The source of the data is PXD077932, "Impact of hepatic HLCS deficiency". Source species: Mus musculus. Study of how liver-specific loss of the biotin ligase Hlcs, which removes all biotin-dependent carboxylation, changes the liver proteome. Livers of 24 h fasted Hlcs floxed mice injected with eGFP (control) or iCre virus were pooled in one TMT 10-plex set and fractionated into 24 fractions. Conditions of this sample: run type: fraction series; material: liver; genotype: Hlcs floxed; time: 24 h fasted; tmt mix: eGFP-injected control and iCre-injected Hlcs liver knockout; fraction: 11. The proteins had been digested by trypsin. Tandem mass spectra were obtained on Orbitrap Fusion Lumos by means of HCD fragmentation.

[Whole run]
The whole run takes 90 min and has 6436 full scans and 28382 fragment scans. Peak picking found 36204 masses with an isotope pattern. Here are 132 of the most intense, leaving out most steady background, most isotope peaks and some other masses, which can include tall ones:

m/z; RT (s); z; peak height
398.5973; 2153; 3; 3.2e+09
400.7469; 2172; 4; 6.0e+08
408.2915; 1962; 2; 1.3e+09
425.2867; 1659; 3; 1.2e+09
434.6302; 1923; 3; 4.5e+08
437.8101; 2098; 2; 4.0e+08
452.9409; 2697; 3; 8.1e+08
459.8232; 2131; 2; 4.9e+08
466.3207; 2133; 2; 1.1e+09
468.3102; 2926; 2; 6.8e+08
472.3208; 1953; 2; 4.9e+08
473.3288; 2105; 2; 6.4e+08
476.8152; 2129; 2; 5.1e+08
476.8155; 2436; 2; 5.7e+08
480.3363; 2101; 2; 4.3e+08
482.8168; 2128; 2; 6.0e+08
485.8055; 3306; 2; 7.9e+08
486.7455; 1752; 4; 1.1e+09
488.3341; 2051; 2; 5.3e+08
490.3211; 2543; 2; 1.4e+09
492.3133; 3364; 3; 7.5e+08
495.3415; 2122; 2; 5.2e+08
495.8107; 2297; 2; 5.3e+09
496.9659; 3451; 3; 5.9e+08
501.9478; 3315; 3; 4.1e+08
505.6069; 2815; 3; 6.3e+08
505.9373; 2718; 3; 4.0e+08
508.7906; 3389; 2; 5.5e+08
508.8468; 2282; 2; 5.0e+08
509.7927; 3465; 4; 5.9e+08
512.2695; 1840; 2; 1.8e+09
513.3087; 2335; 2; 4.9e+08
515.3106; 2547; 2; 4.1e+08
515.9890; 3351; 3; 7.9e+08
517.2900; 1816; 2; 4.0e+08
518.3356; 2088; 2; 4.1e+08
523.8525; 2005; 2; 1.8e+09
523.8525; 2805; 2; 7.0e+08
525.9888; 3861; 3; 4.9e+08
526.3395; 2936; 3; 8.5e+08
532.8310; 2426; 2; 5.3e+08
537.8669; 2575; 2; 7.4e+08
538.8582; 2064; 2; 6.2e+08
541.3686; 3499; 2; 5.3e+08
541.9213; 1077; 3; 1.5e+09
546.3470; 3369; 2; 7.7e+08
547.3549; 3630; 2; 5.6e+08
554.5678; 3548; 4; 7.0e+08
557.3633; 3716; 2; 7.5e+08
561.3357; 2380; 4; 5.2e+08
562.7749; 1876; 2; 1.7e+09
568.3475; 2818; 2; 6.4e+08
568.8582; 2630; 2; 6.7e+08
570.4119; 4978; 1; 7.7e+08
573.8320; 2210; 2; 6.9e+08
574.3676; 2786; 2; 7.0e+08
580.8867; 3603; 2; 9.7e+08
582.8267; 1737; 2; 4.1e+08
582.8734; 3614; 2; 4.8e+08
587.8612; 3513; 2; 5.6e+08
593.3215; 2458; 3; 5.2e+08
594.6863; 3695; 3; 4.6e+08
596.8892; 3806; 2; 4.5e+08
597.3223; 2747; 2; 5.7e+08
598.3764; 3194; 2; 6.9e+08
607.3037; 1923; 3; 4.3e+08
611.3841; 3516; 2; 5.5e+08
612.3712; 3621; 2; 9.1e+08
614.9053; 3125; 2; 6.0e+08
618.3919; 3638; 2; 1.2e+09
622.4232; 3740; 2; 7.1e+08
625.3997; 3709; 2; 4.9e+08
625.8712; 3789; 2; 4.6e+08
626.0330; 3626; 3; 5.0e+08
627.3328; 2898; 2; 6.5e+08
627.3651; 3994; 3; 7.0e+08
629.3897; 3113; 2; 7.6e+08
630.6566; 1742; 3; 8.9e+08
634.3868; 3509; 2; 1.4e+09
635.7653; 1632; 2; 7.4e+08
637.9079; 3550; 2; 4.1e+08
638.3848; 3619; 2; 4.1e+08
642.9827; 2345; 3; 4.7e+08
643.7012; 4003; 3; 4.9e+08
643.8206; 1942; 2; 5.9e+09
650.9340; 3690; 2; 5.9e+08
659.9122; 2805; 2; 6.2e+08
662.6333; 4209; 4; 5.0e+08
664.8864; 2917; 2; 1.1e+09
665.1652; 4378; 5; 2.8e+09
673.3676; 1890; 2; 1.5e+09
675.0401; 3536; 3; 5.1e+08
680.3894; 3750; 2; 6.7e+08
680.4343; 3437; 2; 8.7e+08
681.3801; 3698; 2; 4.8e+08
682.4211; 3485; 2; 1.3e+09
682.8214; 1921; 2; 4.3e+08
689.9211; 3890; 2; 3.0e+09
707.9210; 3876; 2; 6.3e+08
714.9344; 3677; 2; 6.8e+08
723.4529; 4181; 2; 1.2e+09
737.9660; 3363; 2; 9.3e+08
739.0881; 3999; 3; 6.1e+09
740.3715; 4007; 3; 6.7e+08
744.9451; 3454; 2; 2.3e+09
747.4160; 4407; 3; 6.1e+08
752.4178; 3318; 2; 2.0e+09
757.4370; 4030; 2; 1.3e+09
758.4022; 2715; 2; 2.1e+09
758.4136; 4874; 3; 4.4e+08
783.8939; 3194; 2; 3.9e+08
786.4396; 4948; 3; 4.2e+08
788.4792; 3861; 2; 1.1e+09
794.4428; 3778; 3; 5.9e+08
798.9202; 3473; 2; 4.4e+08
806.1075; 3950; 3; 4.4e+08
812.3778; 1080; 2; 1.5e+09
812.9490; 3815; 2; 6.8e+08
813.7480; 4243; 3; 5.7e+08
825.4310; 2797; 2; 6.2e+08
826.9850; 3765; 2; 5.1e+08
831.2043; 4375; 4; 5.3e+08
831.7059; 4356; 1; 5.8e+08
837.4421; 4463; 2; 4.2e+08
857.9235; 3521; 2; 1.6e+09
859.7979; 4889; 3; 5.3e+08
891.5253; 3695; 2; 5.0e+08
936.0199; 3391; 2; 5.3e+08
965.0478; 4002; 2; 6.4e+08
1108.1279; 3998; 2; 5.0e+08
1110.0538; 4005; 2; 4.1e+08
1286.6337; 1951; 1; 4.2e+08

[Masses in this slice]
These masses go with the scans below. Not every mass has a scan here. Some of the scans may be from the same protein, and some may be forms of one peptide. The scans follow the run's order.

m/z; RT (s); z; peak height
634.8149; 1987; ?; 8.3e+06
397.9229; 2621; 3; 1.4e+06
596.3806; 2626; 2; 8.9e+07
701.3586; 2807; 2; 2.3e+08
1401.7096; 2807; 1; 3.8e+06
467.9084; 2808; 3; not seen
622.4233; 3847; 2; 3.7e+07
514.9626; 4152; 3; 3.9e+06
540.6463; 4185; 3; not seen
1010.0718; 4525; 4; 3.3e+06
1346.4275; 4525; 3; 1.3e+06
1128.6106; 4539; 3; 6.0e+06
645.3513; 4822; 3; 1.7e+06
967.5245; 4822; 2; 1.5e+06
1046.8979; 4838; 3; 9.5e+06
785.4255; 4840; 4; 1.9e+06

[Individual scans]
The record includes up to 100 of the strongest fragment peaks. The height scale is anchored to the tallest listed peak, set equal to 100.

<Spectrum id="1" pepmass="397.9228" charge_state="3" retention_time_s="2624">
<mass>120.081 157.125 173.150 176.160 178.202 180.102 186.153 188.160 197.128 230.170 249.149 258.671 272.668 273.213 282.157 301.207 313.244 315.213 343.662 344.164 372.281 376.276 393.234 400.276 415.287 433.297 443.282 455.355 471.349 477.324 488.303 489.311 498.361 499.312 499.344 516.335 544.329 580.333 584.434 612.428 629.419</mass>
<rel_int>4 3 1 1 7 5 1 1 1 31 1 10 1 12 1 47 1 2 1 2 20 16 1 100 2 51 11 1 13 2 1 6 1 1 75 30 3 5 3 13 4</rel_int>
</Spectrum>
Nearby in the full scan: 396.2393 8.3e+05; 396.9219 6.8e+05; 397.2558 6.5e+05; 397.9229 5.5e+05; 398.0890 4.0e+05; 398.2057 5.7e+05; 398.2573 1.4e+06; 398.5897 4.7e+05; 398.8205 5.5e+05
Proposed peptides:
1) (tmt)-AVVLM(ox)GK(tmt) (confidence 99%)
Marked peaks:
mz,ion
230.170,whole tag
273.213,a1
282.157,y3-NH3^2+
301.207,b1
372.281,a2
376.276,y1
400.276,b2
415.287,y2-H2O
433.297,y2
471.349,a3
499.344,b3
516.335,y3-CH4SO
580.333,y3
584.434,a4
612.428,b4
629.419,y4-CH4SO

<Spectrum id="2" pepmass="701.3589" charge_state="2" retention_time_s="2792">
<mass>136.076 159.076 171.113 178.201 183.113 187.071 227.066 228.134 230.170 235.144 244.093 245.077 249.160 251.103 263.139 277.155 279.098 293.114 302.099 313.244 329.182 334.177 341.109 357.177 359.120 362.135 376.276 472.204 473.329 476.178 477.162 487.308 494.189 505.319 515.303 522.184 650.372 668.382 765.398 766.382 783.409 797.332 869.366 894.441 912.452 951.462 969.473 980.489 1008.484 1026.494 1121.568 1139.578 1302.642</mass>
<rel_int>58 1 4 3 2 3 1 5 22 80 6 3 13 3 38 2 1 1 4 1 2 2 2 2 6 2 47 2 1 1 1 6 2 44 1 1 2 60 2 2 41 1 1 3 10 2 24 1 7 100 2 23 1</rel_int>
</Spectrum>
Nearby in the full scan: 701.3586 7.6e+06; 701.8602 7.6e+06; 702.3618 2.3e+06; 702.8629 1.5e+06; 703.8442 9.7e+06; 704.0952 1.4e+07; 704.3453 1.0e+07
Proposed peptides:
1) VYIGGEDYEK(tmt) (confidence 99%)
Marked peaks:
mz,ion
136.076,imm Y
159.076,int. GE-CO
171.113,int. IG
187.071,int. GE
227.066,int. ED-H2O
228.134,int. IGG
230.170,whole tag
235.144,a2
244.093,int. GGE
245.077,int. ED
249.160,int. YI-CO
251.103,int. DY-CO
263.139,b2
277.155,int. YI
279.098,int. DY
293.114,int. YE
302.099,int. GED
334.177,int. YIG
357.177,int. IGGE
359.120,int. GGED
376.276,y1
487.308,y2-H2O
505.319,y2
650.372,y3-H2O
668.382,y3
765.398,y4-H2O
766.382,y4-NH3
783.409,y4
894.441,y5-H2O
912.452,y5
951.462,y6-H2O
969.473,y6
1008.484,y7-H2O
1026.494,y7
1121.568,y8-H2O
1139.578,y8
1302.642,y9

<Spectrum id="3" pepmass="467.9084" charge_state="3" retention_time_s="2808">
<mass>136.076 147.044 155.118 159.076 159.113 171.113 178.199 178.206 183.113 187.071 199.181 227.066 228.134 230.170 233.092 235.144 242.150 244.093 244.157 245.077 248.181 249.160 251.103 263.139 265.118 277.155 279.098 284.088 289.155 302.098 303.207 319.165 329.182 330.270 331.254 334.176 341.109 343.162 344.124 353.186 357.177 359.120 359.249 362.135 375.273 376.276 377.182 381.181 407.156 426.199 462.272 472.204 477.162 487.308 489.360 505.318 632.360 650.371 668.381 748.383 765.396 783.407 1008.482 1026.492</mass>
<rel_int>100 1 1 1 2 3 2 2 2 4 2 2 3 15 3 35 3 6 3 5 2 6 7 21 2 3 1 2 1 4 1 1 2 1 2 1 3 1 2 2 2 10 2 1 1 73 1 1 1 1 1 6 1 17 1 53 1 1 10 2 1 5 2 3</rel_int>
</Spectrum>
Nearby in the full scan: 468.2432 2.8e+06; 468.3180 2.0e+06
The same neutral mass as scan 2, at another charge and at about the same time. Recurring here: that scan's b2, y1, y2, y3, y4 and y7.
Proposed peptides:
1) VYIGGEDYEK(tmt) (confidence 99%)
Marked peaks:
mz,ion
136.076,imm Y
159.076,int. GE-CO
171.113,int. IG
187.071,int. GE
227.066,int. ED-H2O
228.134,int. IGG
230.170,whole tag
235.144,a2
244.093,int. GGE
244.157,y2-H2O^2+
245.077,int. ED
249.160,int. YI-CO
251.103,int. DY-CO
263.139,b2
277.155,int. YI
279.098,int. DY
284.088,int. GED-H2O
302.098,int. GED
334.176,int. YIG
357.177,int. IGGE
359.120,int. GGED
359.249,y1-NH3
376.276,y1
487.308,y2-H2O
505.318,y2
650.371,y3-H2O
668.381,y3
765.396,y4-H2O
783.407,y4
1008.482,y7-H2O
1026.492,y7

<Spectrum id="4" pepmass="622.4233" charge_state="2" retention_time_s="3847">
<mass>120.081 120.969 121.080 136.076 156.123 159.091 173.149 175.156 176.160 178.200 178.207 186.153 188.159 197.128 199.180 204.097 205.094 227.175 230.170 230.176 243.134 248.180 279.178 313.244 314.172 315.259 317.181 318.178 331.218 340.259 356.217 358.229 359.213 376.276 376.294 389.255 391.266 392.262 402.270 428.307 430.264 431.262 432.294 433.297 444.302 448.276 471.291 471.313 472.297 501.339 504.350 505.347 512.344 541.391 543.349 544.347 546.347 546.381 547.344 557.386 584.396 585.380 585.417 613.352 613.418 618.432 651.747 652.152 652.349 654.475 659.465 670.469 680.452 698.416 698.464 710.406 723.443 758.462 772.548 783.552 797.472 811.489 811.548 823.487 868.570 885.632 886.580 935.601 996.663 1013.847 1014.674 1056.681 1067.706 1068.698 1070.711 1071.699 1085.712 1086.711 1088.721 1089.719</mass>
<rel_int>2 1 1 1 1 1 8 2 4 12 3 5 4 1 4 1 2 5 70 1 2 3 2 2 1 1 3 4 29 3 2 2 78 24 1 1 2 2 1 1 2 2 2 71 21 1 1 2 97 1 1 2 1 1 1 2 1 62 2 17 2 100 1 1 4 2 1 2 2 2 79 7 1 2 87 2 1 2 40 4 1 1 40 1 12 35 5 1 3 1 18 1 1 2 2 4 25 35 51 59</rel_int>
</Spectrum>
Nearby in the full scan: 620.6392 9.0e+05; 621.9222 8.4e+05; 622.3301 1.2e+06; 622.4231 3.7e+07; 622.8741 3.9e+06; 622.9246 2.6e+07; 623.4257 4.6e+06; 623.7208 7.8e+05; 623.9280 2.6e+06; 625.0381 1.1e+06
Proposed peptides:
1) (tmt)-ELILLGK(tmt) (confidence 99%)
Marked peaks:
mz,ion
199.180,int. LI-CO
227.175,int. LI
230.170,whole tag
331.218,a1
340.259,int. LIL
359.213,b1
376.276,y1
433.297,y2
444.302,a2
472.297,b2
546.381,y3
557.386,a3
585.380,b3
613.418,parent-H2O^2+
659.465,y4
670.469,a4
680.452,b4-H2O
698.464,b4
772.548,y5
783.552,a5
811.548,b5
868.570,b6
885.632,y6

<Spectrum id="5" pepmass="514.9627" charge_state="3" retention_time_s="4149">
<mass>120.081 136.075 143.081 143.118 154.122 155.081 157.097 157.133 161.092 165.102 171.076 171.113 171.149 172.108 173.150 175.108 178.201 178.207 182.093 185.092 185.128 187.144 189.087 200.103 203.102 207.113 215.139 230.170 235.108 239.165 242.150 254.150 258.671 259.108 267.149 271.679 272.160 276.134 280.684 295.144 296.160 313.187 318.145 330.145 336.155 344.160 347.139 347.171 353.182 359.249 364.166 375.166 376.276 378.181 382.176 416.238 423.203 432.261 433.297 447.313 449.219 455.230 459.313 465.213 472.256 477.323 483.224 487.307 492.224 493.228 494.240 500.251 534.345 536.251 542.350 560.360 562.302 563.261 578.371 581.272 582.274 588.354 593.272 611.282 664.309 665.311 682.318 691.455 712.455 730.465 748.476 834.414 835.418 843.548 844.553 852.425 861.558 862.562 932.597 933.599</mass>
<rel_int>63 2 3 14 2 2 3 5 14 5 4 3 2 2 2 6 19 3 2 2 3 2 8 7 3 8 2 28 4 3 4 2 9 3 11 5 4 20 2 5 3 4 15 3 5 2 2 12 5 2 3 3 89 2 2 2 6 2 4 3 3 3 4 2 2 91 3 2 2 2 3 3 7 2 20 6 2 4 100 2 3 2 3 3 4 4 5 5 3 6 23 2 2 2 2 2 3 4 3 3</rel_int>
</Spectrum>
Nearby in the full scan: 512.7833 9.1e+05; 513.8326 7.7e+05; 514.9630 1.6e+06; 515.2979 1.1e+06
Proposed peptides:
1) TSFFQALGITTK(tmt) (confidence 99%)
Marked peaks:
mz,ion
120.081,imm F
143.118,int. LG-CO
157.133,int. AL-CO
161.092,a2
171.076,b2-H2O
171.113,int. LG
172.108,int. QA-CO
175.108,int. TT-CO
185.092,int. TT-H2O
185.128,int. AL
187.144,int. IT-CO
189.087,b2
200.103,int. QA
203.102,int. TT
207.113,int. SF-CO
215.139,int. IT
230.170,whole tag
235.108,int. SF
239.165,y2^2+
242.150,int. ALG
254.150,int. GIT-H2O
267.149,int. FF-CO
272.160,int. GIT
276.134,int. FQ
280.684,y3-H2O^2+
295.144,int. FF
313.187,int. QAL
318.145,b3-H2O
336.155,b3
347.171,int. FQA
359.249,y1-NH3
364.166,int. SFF-H2O
376.276,y1
382.176,int. SFF
423.203,int. FFQ
455.230,a4
459.313,y2-H2O
465.213,b4-H2O
477.323,y2
483.224,b4
494.240,int. FFQA
560.360,y3-H2O
578.371,y3
593.272,b5-H2O
611.282,b5
664.309,b6-H2O
682.318,b6
691.455,y4
730.465,y5-H2O
748.476,y5
834.414,b8-H2O
843.548,y6-H2O
844.553,y6-H2O M+1
852.425,b8
861.558,y6
862.562,y6 M+1
932.597,y7
933.599,y7 M+1

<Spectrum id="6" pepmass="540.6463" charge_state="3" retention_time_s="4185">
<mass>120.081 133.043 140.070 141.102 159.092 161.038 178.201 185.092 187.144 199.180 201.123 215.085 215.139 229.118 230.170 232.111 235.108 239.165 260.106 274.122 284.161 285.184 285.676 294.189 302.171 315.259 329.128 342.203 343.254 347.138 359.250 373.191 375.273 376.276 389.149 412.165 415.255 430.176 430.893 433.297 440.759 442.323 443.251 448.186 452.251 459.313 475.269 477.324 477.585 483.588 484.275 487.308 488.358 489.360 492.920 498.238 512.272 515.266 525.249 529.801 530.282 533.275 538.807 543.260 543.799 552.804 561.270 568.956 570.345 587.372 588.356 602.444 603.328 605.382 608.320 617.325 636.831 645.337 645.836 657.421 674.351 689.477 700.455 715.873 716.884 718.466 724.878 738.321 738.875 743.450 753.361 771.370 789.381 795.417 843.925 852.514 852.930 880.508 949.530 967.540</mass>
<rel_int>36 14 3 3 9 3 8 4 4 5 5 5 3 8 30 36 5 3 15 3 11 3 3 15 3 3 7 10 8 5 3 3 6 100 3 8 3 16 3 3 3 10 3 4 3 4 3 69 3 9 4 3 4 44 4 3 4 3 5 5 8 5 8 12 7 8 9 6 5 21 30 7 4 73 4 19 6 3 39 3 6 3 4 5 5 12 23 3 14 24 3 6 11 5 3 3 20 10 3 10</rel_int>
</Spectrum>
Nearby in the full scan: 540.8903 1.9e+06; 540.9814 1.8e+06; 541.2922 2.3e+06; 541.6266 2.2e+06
Proposed peptides:
1) C(cam)VSTLLDLIQTK(tmt) (confidence 99%)
Marked peaks:
mz,ion
133.043,a1
187.144,int. TL-CO
201.123,int. LD-CO
215.139,int. TL
229.118,int. LD
230.170,whole tag
232.111,a2
239.165,y2^2+
260.106,b2
284.161,int. STL-H2O
294.189,y3-H2O^2+
302.171,int. STL
329.128,b3-H2O
342.203,int. LLD
347.138,b3
359.250,y1-NH3
376.276,y1
415.255,int. STLL
430.176,b4-H2O
443.251,int. TLLD
448.186,b4
459.313,y2-H2O
477.324,y2
533.275,a5
543.260,b5-H2O
561.270,b5
587.372,y3-H2O
588.356,y3-NH3
605.382,y3
674.351,b6
700.455,y4-H2O
718.466,y4
771.370,b7-H2O
789.381,b7

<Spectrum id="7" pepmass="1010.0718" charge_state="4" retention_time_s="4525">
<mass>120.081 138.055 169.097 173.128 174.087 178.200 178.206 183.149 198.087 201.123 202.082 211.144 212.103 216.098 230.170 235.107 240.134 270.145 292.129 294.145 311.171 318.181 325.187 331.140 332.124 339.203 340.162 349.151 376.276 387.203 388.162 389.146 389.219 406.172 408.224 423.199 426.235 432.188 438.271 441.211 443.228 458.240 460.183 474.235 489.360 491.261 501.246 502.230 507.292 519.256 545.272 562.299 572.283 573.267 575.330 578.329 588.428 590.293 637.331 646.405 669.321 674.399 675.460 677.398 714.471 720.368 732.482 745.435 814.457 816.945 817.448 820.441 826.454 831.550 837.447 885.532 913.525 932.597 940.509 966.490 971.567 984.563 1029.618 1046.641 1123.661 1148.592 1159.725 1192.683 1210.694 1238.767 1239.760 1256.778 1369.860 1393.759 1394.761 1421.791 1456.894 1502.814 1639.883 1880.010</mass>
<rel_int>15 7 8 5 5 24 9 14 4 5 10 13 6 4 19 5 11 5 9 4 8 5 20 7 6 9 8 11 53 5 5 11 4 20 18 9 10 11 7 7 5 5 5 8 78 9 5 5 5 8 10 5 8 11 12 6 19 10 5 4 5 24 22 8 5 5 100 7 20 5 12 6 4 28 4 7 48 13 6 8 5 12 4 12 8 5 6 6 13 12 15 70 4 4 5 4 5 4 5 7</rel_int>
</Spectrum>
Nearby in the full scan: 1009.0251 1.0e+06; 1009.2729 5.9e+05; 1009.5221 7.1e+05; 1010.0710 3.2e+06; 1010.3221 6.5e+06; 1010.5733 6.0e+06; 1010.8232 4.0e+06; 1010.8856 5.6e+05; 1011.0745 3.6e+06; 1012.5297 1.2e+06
Proposed peptides:
1) NSFGLAPAAPLQVHVPLSPNQTVEISLPLNTVGSVLK(tmt) (confidence 99%)
Marked peaks:
mz,ion
120.081,imm F
169.097,int. AP
173.128,int. LS-CO
174.087,a2
183.149,int. PL-CO
198.087,int. NT-H2O
201.123,int. LS
202.082,b2
211.144,int. PL
212.103,int. PN
216.098,int. NT
230.170,whole tag
235.107,int. SF
240.134,int. APA
292.129,int. SFG
311.171,int. APAA
318.181,int. FGL
325.187,int. PLN
331.140,b3-H2O
332.124,b3-NH3
339.203,int. PLQ
340.162,int. PNQ
349.151,b3
376.276,y1
388.162,b4-H2O
389.146,b4-NH3
389.219,int. FGLA
406.172,b4
426.235,int. PLNT
438.271,int. PLQV
441.211,int. PNQT
443.228,int. NQTV
489.360,y2
491.261,a5
501.246,b5-H2O
502.230,b5-NH3
519.256,b5
562.299,a6
572.283,b6-H2O
573.267,b6-NH3
575.330,int. PLQVH
578.329,int. PAAPLQ
588.428,y3
590.293,b6
637.331,int. PLSPNQ
669.321,int. PNQTVE
674.399,int. PLQVHV
675.460,y4
714.471,y5-H2O
732.482,y5
831.550,y6
932.597,y7
940.509,b19-NH3^2+
1029.618,y8-NH3
1046.641,y8
1159.725,y9
1210.694,y21-H2O^2+
1238.767,y10-H2O
1239.760,y10-NH3
1256.778,y10
1369.860,y11
1456.894,y12
1502.814,b15
1880.010,b19-NH3

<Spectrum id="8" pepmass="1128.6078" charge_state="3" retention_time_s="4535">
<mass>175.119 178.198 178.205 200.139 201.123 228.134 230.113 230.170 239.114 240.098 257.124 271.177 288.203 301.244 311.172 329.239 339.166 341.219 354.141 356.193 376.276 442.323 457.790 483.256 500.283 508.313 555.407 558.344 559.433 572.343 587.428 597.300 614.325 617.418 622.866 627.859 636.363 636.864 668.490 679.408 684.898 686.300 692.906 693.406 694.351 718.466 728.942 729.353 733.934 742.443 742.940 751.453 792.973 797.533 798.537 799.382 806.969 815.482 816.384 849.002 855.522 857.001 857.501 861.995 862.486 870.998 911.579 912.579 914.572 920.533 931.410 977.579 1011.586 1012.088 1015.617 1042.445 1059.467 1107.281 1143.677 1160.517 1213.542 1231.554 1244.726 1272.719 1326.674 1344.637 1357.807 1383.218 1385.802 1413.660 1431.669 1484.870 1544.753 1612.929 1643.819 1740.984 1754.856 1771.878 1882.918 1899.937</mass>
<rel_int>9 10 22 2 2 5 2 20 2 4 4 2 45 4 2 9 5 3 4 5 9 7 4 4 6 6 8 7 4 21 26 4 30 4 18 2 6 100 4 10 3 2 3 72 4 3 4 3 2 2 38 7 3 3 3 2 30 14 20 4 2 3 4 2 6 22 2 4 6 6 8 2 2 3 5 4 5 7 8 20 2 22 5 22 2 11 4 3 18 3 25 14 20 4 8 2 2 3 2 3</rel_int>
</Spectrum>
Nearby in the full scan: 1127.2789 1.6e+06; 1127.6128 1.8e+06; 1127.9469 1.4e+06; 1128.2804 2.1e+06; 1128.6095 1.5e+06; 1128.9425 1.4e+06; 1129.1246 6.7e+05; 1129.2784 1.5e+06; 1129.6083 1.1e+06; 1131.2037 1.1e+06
Proposed peptides:
1) (tmt)-K(tmt)PTETQELVQQVLSLATQDSDNPDLR (confidence 99%)
Marked peaks:
mz,ion
175.119,y1
200.139,int. VQ-CO
201.123,int. LS
228.134,int. VQ
230.113,int. TQ
230.170,whole tag
257.124,int. QQ
271.177,y2-NH3
288.203,y2
341.219,int. LVQ
356.193,int. VQQ
457.790,b4^2+
483.256,y4-NH3
500.283,y4
508.313,b5^2+
559.433,a1
572.343,b6^2+
587.428,b1
597.300,y5-NH3
614.325,y5
627.859,b7-H2O^2+
636.864,b7^2+
684.898,b8-NH3^2+
686.300,int. PTETQE
693.406,b8^2+
729.353,y6
733.934,b9-H2O^2+
742.940,b9^2+
806.969,b10^2+
816.384,y7
861.995,b11-H2O^2+
862.486,b11-NH3^2+
870.998,b11^2+
914.572,b4
920.533,b12^2+
931.410,y8
1011.586,b14-H2O^2+
1012.088,b14-H2O^2+ M+1
1015.617,b5
1042.445,y9-NH3
1059.467,y9
1143.677,b6
1160.517,y10
1213.542,y11-H2O
1231.554,y11
1244.726,a7
1272.719,b7
1344.637,y12
1357.807,a8
1385.802,b8
1413.660,y13-H2O
1431.669,y13
1484.870,b9
1544.753,y14
1612.929,b10
1643.819,y15
1740.984,b11
1754.856,y16-NH3
1771.878,y16
1882.918,y17-NH3
1899.937,y17

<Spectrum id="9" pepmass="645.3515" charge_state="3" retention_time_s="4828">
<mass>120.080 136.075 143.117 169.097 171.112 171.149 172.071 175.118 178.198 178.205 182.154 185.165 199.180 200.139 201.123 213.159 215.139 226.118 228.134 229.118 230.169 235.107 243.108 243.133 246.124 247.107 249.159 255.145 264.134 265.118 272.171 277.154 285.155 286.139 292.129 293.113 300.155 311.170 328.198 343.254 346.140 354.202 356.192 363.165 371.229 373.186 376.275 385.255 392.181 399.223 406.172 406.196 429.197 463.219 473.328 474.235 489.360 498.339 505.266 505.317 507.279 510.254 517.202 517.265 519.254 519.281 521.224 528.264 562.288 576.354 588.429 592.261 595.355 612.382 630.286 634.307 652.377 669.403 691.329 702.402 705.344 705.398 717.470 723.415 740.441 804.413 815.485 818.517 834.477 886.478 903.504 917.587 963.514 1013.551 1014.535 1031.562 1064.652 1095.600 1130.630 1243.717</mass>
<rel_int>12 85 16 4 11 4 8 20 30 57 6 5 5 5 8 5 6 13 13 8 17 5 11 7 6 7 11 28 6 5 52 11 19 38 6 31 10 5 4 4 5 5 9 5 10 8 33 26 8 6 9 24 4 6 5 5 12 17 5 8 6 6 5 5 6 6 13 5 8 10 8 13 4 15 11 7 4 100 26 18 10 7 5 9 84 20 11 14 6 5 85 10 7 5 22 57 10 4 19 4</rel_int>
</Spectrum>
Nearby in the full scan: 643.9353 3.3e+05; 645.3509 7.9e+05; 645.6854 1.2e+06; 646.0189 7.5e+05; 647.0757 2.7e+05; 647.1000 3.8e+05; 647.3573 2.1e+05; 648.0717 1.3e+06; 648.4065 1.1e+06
Proposed peptides:
1) VADLYELVQYAGNIIPR (confidence 99%)
Marked peaks:
mz,ion
136.075,imm Y
143.117,a2
171.112,b2
172.071,int. GN
175.118,y1
185.165,int. LV-CO
200.139,int. VQ-CO
201.123,int. DL-CO
213.159,int. LV
215.139,int. EL-CO
228.134,int. VQ
229.118,int. DL
235.107,int. YA
243.108,int. AGN
243.133,int. EL
249.159,int. LY-CO
255.145,y2-NH3
264.134,int. QY-CO
265.118,int. YE-CO
272.171,y2
277.154,int. LY
285.155,int. GNI
286.139,b3
292.129,int. QY
293.113,int. YE
300.155,int. ADL
356.192,int. AGNI
363.165,int. QYA
371.229,a4
385.255,y3
392.181,int. DLY
399.223,b4
406.172,int. YAGN
406.196,int. LYE
463.219,int. ADLY
498.339,y4
505.266,int. YELV
519.281,int. LYEL
521.224,int. DLYE
562.288,b5
595.355,y5-NH3
612.382,y5
652.377,y6-NH3
669.403,y6
691.329,b6
723.415,y7-NH3
740.441,y7
804.413,b7
886.478,y8-NH3
903.504,y8
1014.535,y9-NH3
1031.562,y9
1130.630,y10
1243.717,y11

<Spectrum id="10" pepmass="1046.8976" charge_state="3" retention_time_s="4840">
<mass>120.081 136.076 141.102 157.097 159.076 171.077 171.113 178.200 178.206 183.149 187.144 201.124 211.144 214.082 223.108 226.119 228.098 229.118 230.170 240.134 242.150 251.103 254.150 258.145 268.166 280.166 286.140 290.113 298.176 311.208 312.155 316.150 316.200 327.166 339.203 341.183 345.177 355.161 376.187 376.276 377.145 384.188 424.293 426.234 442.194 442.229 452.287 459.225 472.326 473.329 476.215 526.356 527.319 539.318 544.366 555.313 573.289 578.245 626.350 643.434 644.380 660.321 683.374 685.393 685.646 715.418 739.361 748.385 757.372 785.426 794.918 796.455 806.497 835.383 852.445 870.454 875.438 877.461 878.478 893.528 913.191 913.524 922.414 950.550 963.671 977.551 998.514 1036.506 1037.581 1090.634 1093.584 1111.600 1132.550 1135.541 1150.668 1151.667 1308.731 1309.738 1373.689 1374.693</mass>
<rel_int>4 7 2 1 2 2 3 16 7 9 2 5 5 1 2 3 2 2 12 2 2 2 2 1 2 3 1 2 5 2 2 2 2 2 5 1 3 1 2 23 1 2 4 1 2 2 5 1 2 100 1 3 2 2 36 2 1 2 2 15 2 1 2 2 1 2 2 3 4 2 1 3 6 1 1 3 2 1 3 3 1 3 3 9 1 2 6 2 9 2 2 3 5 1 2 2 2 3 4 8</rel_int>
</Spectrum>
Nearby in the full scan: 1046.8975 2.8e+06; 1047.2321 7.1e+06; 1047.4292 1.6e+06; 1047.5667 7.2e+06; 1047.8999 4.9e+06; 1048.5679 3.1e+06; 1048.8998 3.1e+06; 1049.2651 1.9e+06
Proposed peptides:
1) LGAPISSGLSDLFDLTSGVGTLSGSYVAPK(tmt) (confidence 99%)
Marked peaks:
mz,ion
120.081,imm F
136.076,imm Y
157.097,int. GV
159.076,int. GT
171.113,b2
183.149,int. PI-CO
201.124,int. IS
211.144,int. PI
223.108,int. SY-CO
226.119,int. GAP
229.118,int. DL
230.170,whole tag
240.134,int. SGL-H2O
242.150,b3
251.103,int. SY
258.145,int. SGL
268.166,int. VAP
280.166,int. PIS-H2O
298.176,int. PIS
311.208,a4
316.150,int. LSD
339.203,b4
345.177,int. ISSG
376.187,int. DLF
376.276,y1
424.293,a5
442.229,int. PISSG
452.287,b5
473.329,y2
526.356,y3-H2O
539.318,b6
544.366,y3
555.313,int. PISSGL
626.350,b7
643.434,y4
683.374,b8
796.455,b9
806.497,y5
893.528,y6
950.550,y7
998.514,b11
1037.581,y8
1093.584,b12-H2O
1111.600,b12
1150.668,y9
1151.667,y9 M+1
1308.731,y11
1373.689,b14

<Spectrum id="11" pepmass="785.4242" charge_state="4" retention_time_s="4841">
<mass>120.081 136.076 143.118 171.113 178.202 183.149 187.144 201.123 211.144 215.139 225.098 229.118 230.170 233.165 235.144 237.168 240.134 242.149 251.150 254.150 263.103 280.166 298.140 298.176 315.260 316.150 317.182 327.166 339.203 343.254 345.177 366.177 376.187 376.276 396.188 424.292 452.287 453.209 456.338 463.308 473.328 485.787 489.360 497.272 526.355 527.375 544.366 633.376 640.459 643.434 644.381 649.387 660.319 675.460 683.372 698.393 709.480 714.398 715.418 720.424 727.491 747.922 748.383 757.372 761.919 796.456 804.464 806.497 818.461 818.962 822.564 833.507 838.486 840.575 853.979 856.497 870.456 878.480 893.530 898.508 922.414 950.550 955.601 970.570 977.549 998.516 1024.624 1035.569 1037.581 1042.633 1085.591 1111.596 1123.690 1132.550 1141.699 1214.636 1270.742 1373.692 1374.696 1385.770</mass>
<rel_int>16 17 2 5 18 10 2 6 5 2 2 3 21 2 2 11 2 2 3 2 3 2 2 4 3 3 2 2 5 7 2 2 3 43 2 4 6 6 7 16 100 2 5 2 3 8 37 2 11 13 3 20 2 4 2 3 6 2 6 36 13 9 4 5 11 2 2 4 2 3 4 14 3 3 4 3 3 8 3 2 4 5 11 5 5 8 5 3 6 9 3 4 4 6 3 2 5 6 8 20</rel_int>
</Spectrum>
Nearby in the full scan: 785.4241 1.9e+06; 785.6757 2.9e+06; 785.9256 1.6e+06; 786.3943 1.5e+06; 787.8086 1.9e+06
Same neutral mass as scan 10, in a different charge state and at about the same time. Shared peaks include scan 10's y1, y2, y3, y4, y5, y6, y7 and y8.
Proposed peptides:
1) LGAPISSGLSDLFDLTSGVGTLSGSYVAPK(tmt) (confidence 99%)
Marked peaks:
mz,ion
120.081,imm F
136.076,imm Y
143.118,a2
171.113,b2
230.170,whole tag
237.168,y2^2+
242.149,b3
280.166,int. PIS-H2O
298.140,int. LSD-H2O
298.176,int. PIS
316.150,int. LSD
339.203,b4
345.177,int. ISSG
376.187,int. DLF
376.276,y1
424.292,a5
452.287,b5
473.328,y2
526.355,y3-H2O
544.366,y3
643.434,y4
683.372,b8
796.456,b9
806.497,y5
893.530,y6
950.550,y7
998.516,b11
1037.581,y8
1111.596,b12
1373.692,b14
1374.696,b14 M+1

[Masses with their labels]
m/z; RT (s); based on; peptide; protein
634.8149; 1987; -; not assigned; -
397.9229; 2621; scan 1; (tmt)-AVVLM(ox)GK(tmt); Rplp0
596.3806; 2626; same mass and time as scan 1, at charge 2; (tmt)-AVVLM(ox)GK(tmt); Rplp0
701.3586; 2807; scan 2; VYIGGEDYEK(tmt); Inmt
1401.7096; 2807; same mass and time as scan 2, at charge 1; VYIGGEDYEK(tmt); Inmt
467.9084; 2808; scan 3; VYIGGEDYEK(tmt); Inmt
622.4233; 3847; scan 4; (tmt)-ELILLGK(tmt); Tfam
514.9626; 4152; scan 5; TSFFQALGITTK(tmt); Rplp0
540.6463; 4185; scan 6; C(cam)VSTLLDLIQTK(tmt); Ap1b1 (or a close relative)
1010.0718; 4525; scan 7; NSFGLAPAAPLQVHVPLSPNQTVEISLPLNTVGSVLK(tmt); Ap1b1
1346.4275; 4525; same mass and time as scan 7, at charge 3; NSFGLAPAAPLQVHVPLSPNQTVEISLPLNTVGSVLK(tmt); Ap1b1
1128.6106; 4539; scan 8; (tmt)-K(tmt)PTETQELVQQVLSLATQDSDNPDLR; Ap1b1
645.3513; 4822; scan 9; VADLYELVQYAGNIIPR; Vps35
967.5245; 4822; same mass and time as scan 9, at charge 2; VADLYELVQYAGNIIPR; Vps35
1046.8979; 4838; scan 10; LGAPISSGLSDLFDLTSGVGTLSGSYVAPK(tmt); Ap1b1
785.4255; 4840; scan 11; LGAPISSGLSDLFDLTSGVGTLSGSYVAPK(tmt); Ap1b1

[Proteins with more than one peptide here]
- Scans 1 and 5: 2 peptides of Large ribosomal subunit protein uL10 (Rplp0, P14869). These scans cover residues 51-57 and 135-146 of its 317 residues.
- Scans 6, 7, 8, 10 and 11: 4 peptides of AP-1 complex subunit beta-1 (Ap1b1, O35643). These scans cover residues 391-402, 495-520, 688-717 and 766-802 of its 943 residues. 1 of the peptides could also come from a close relative.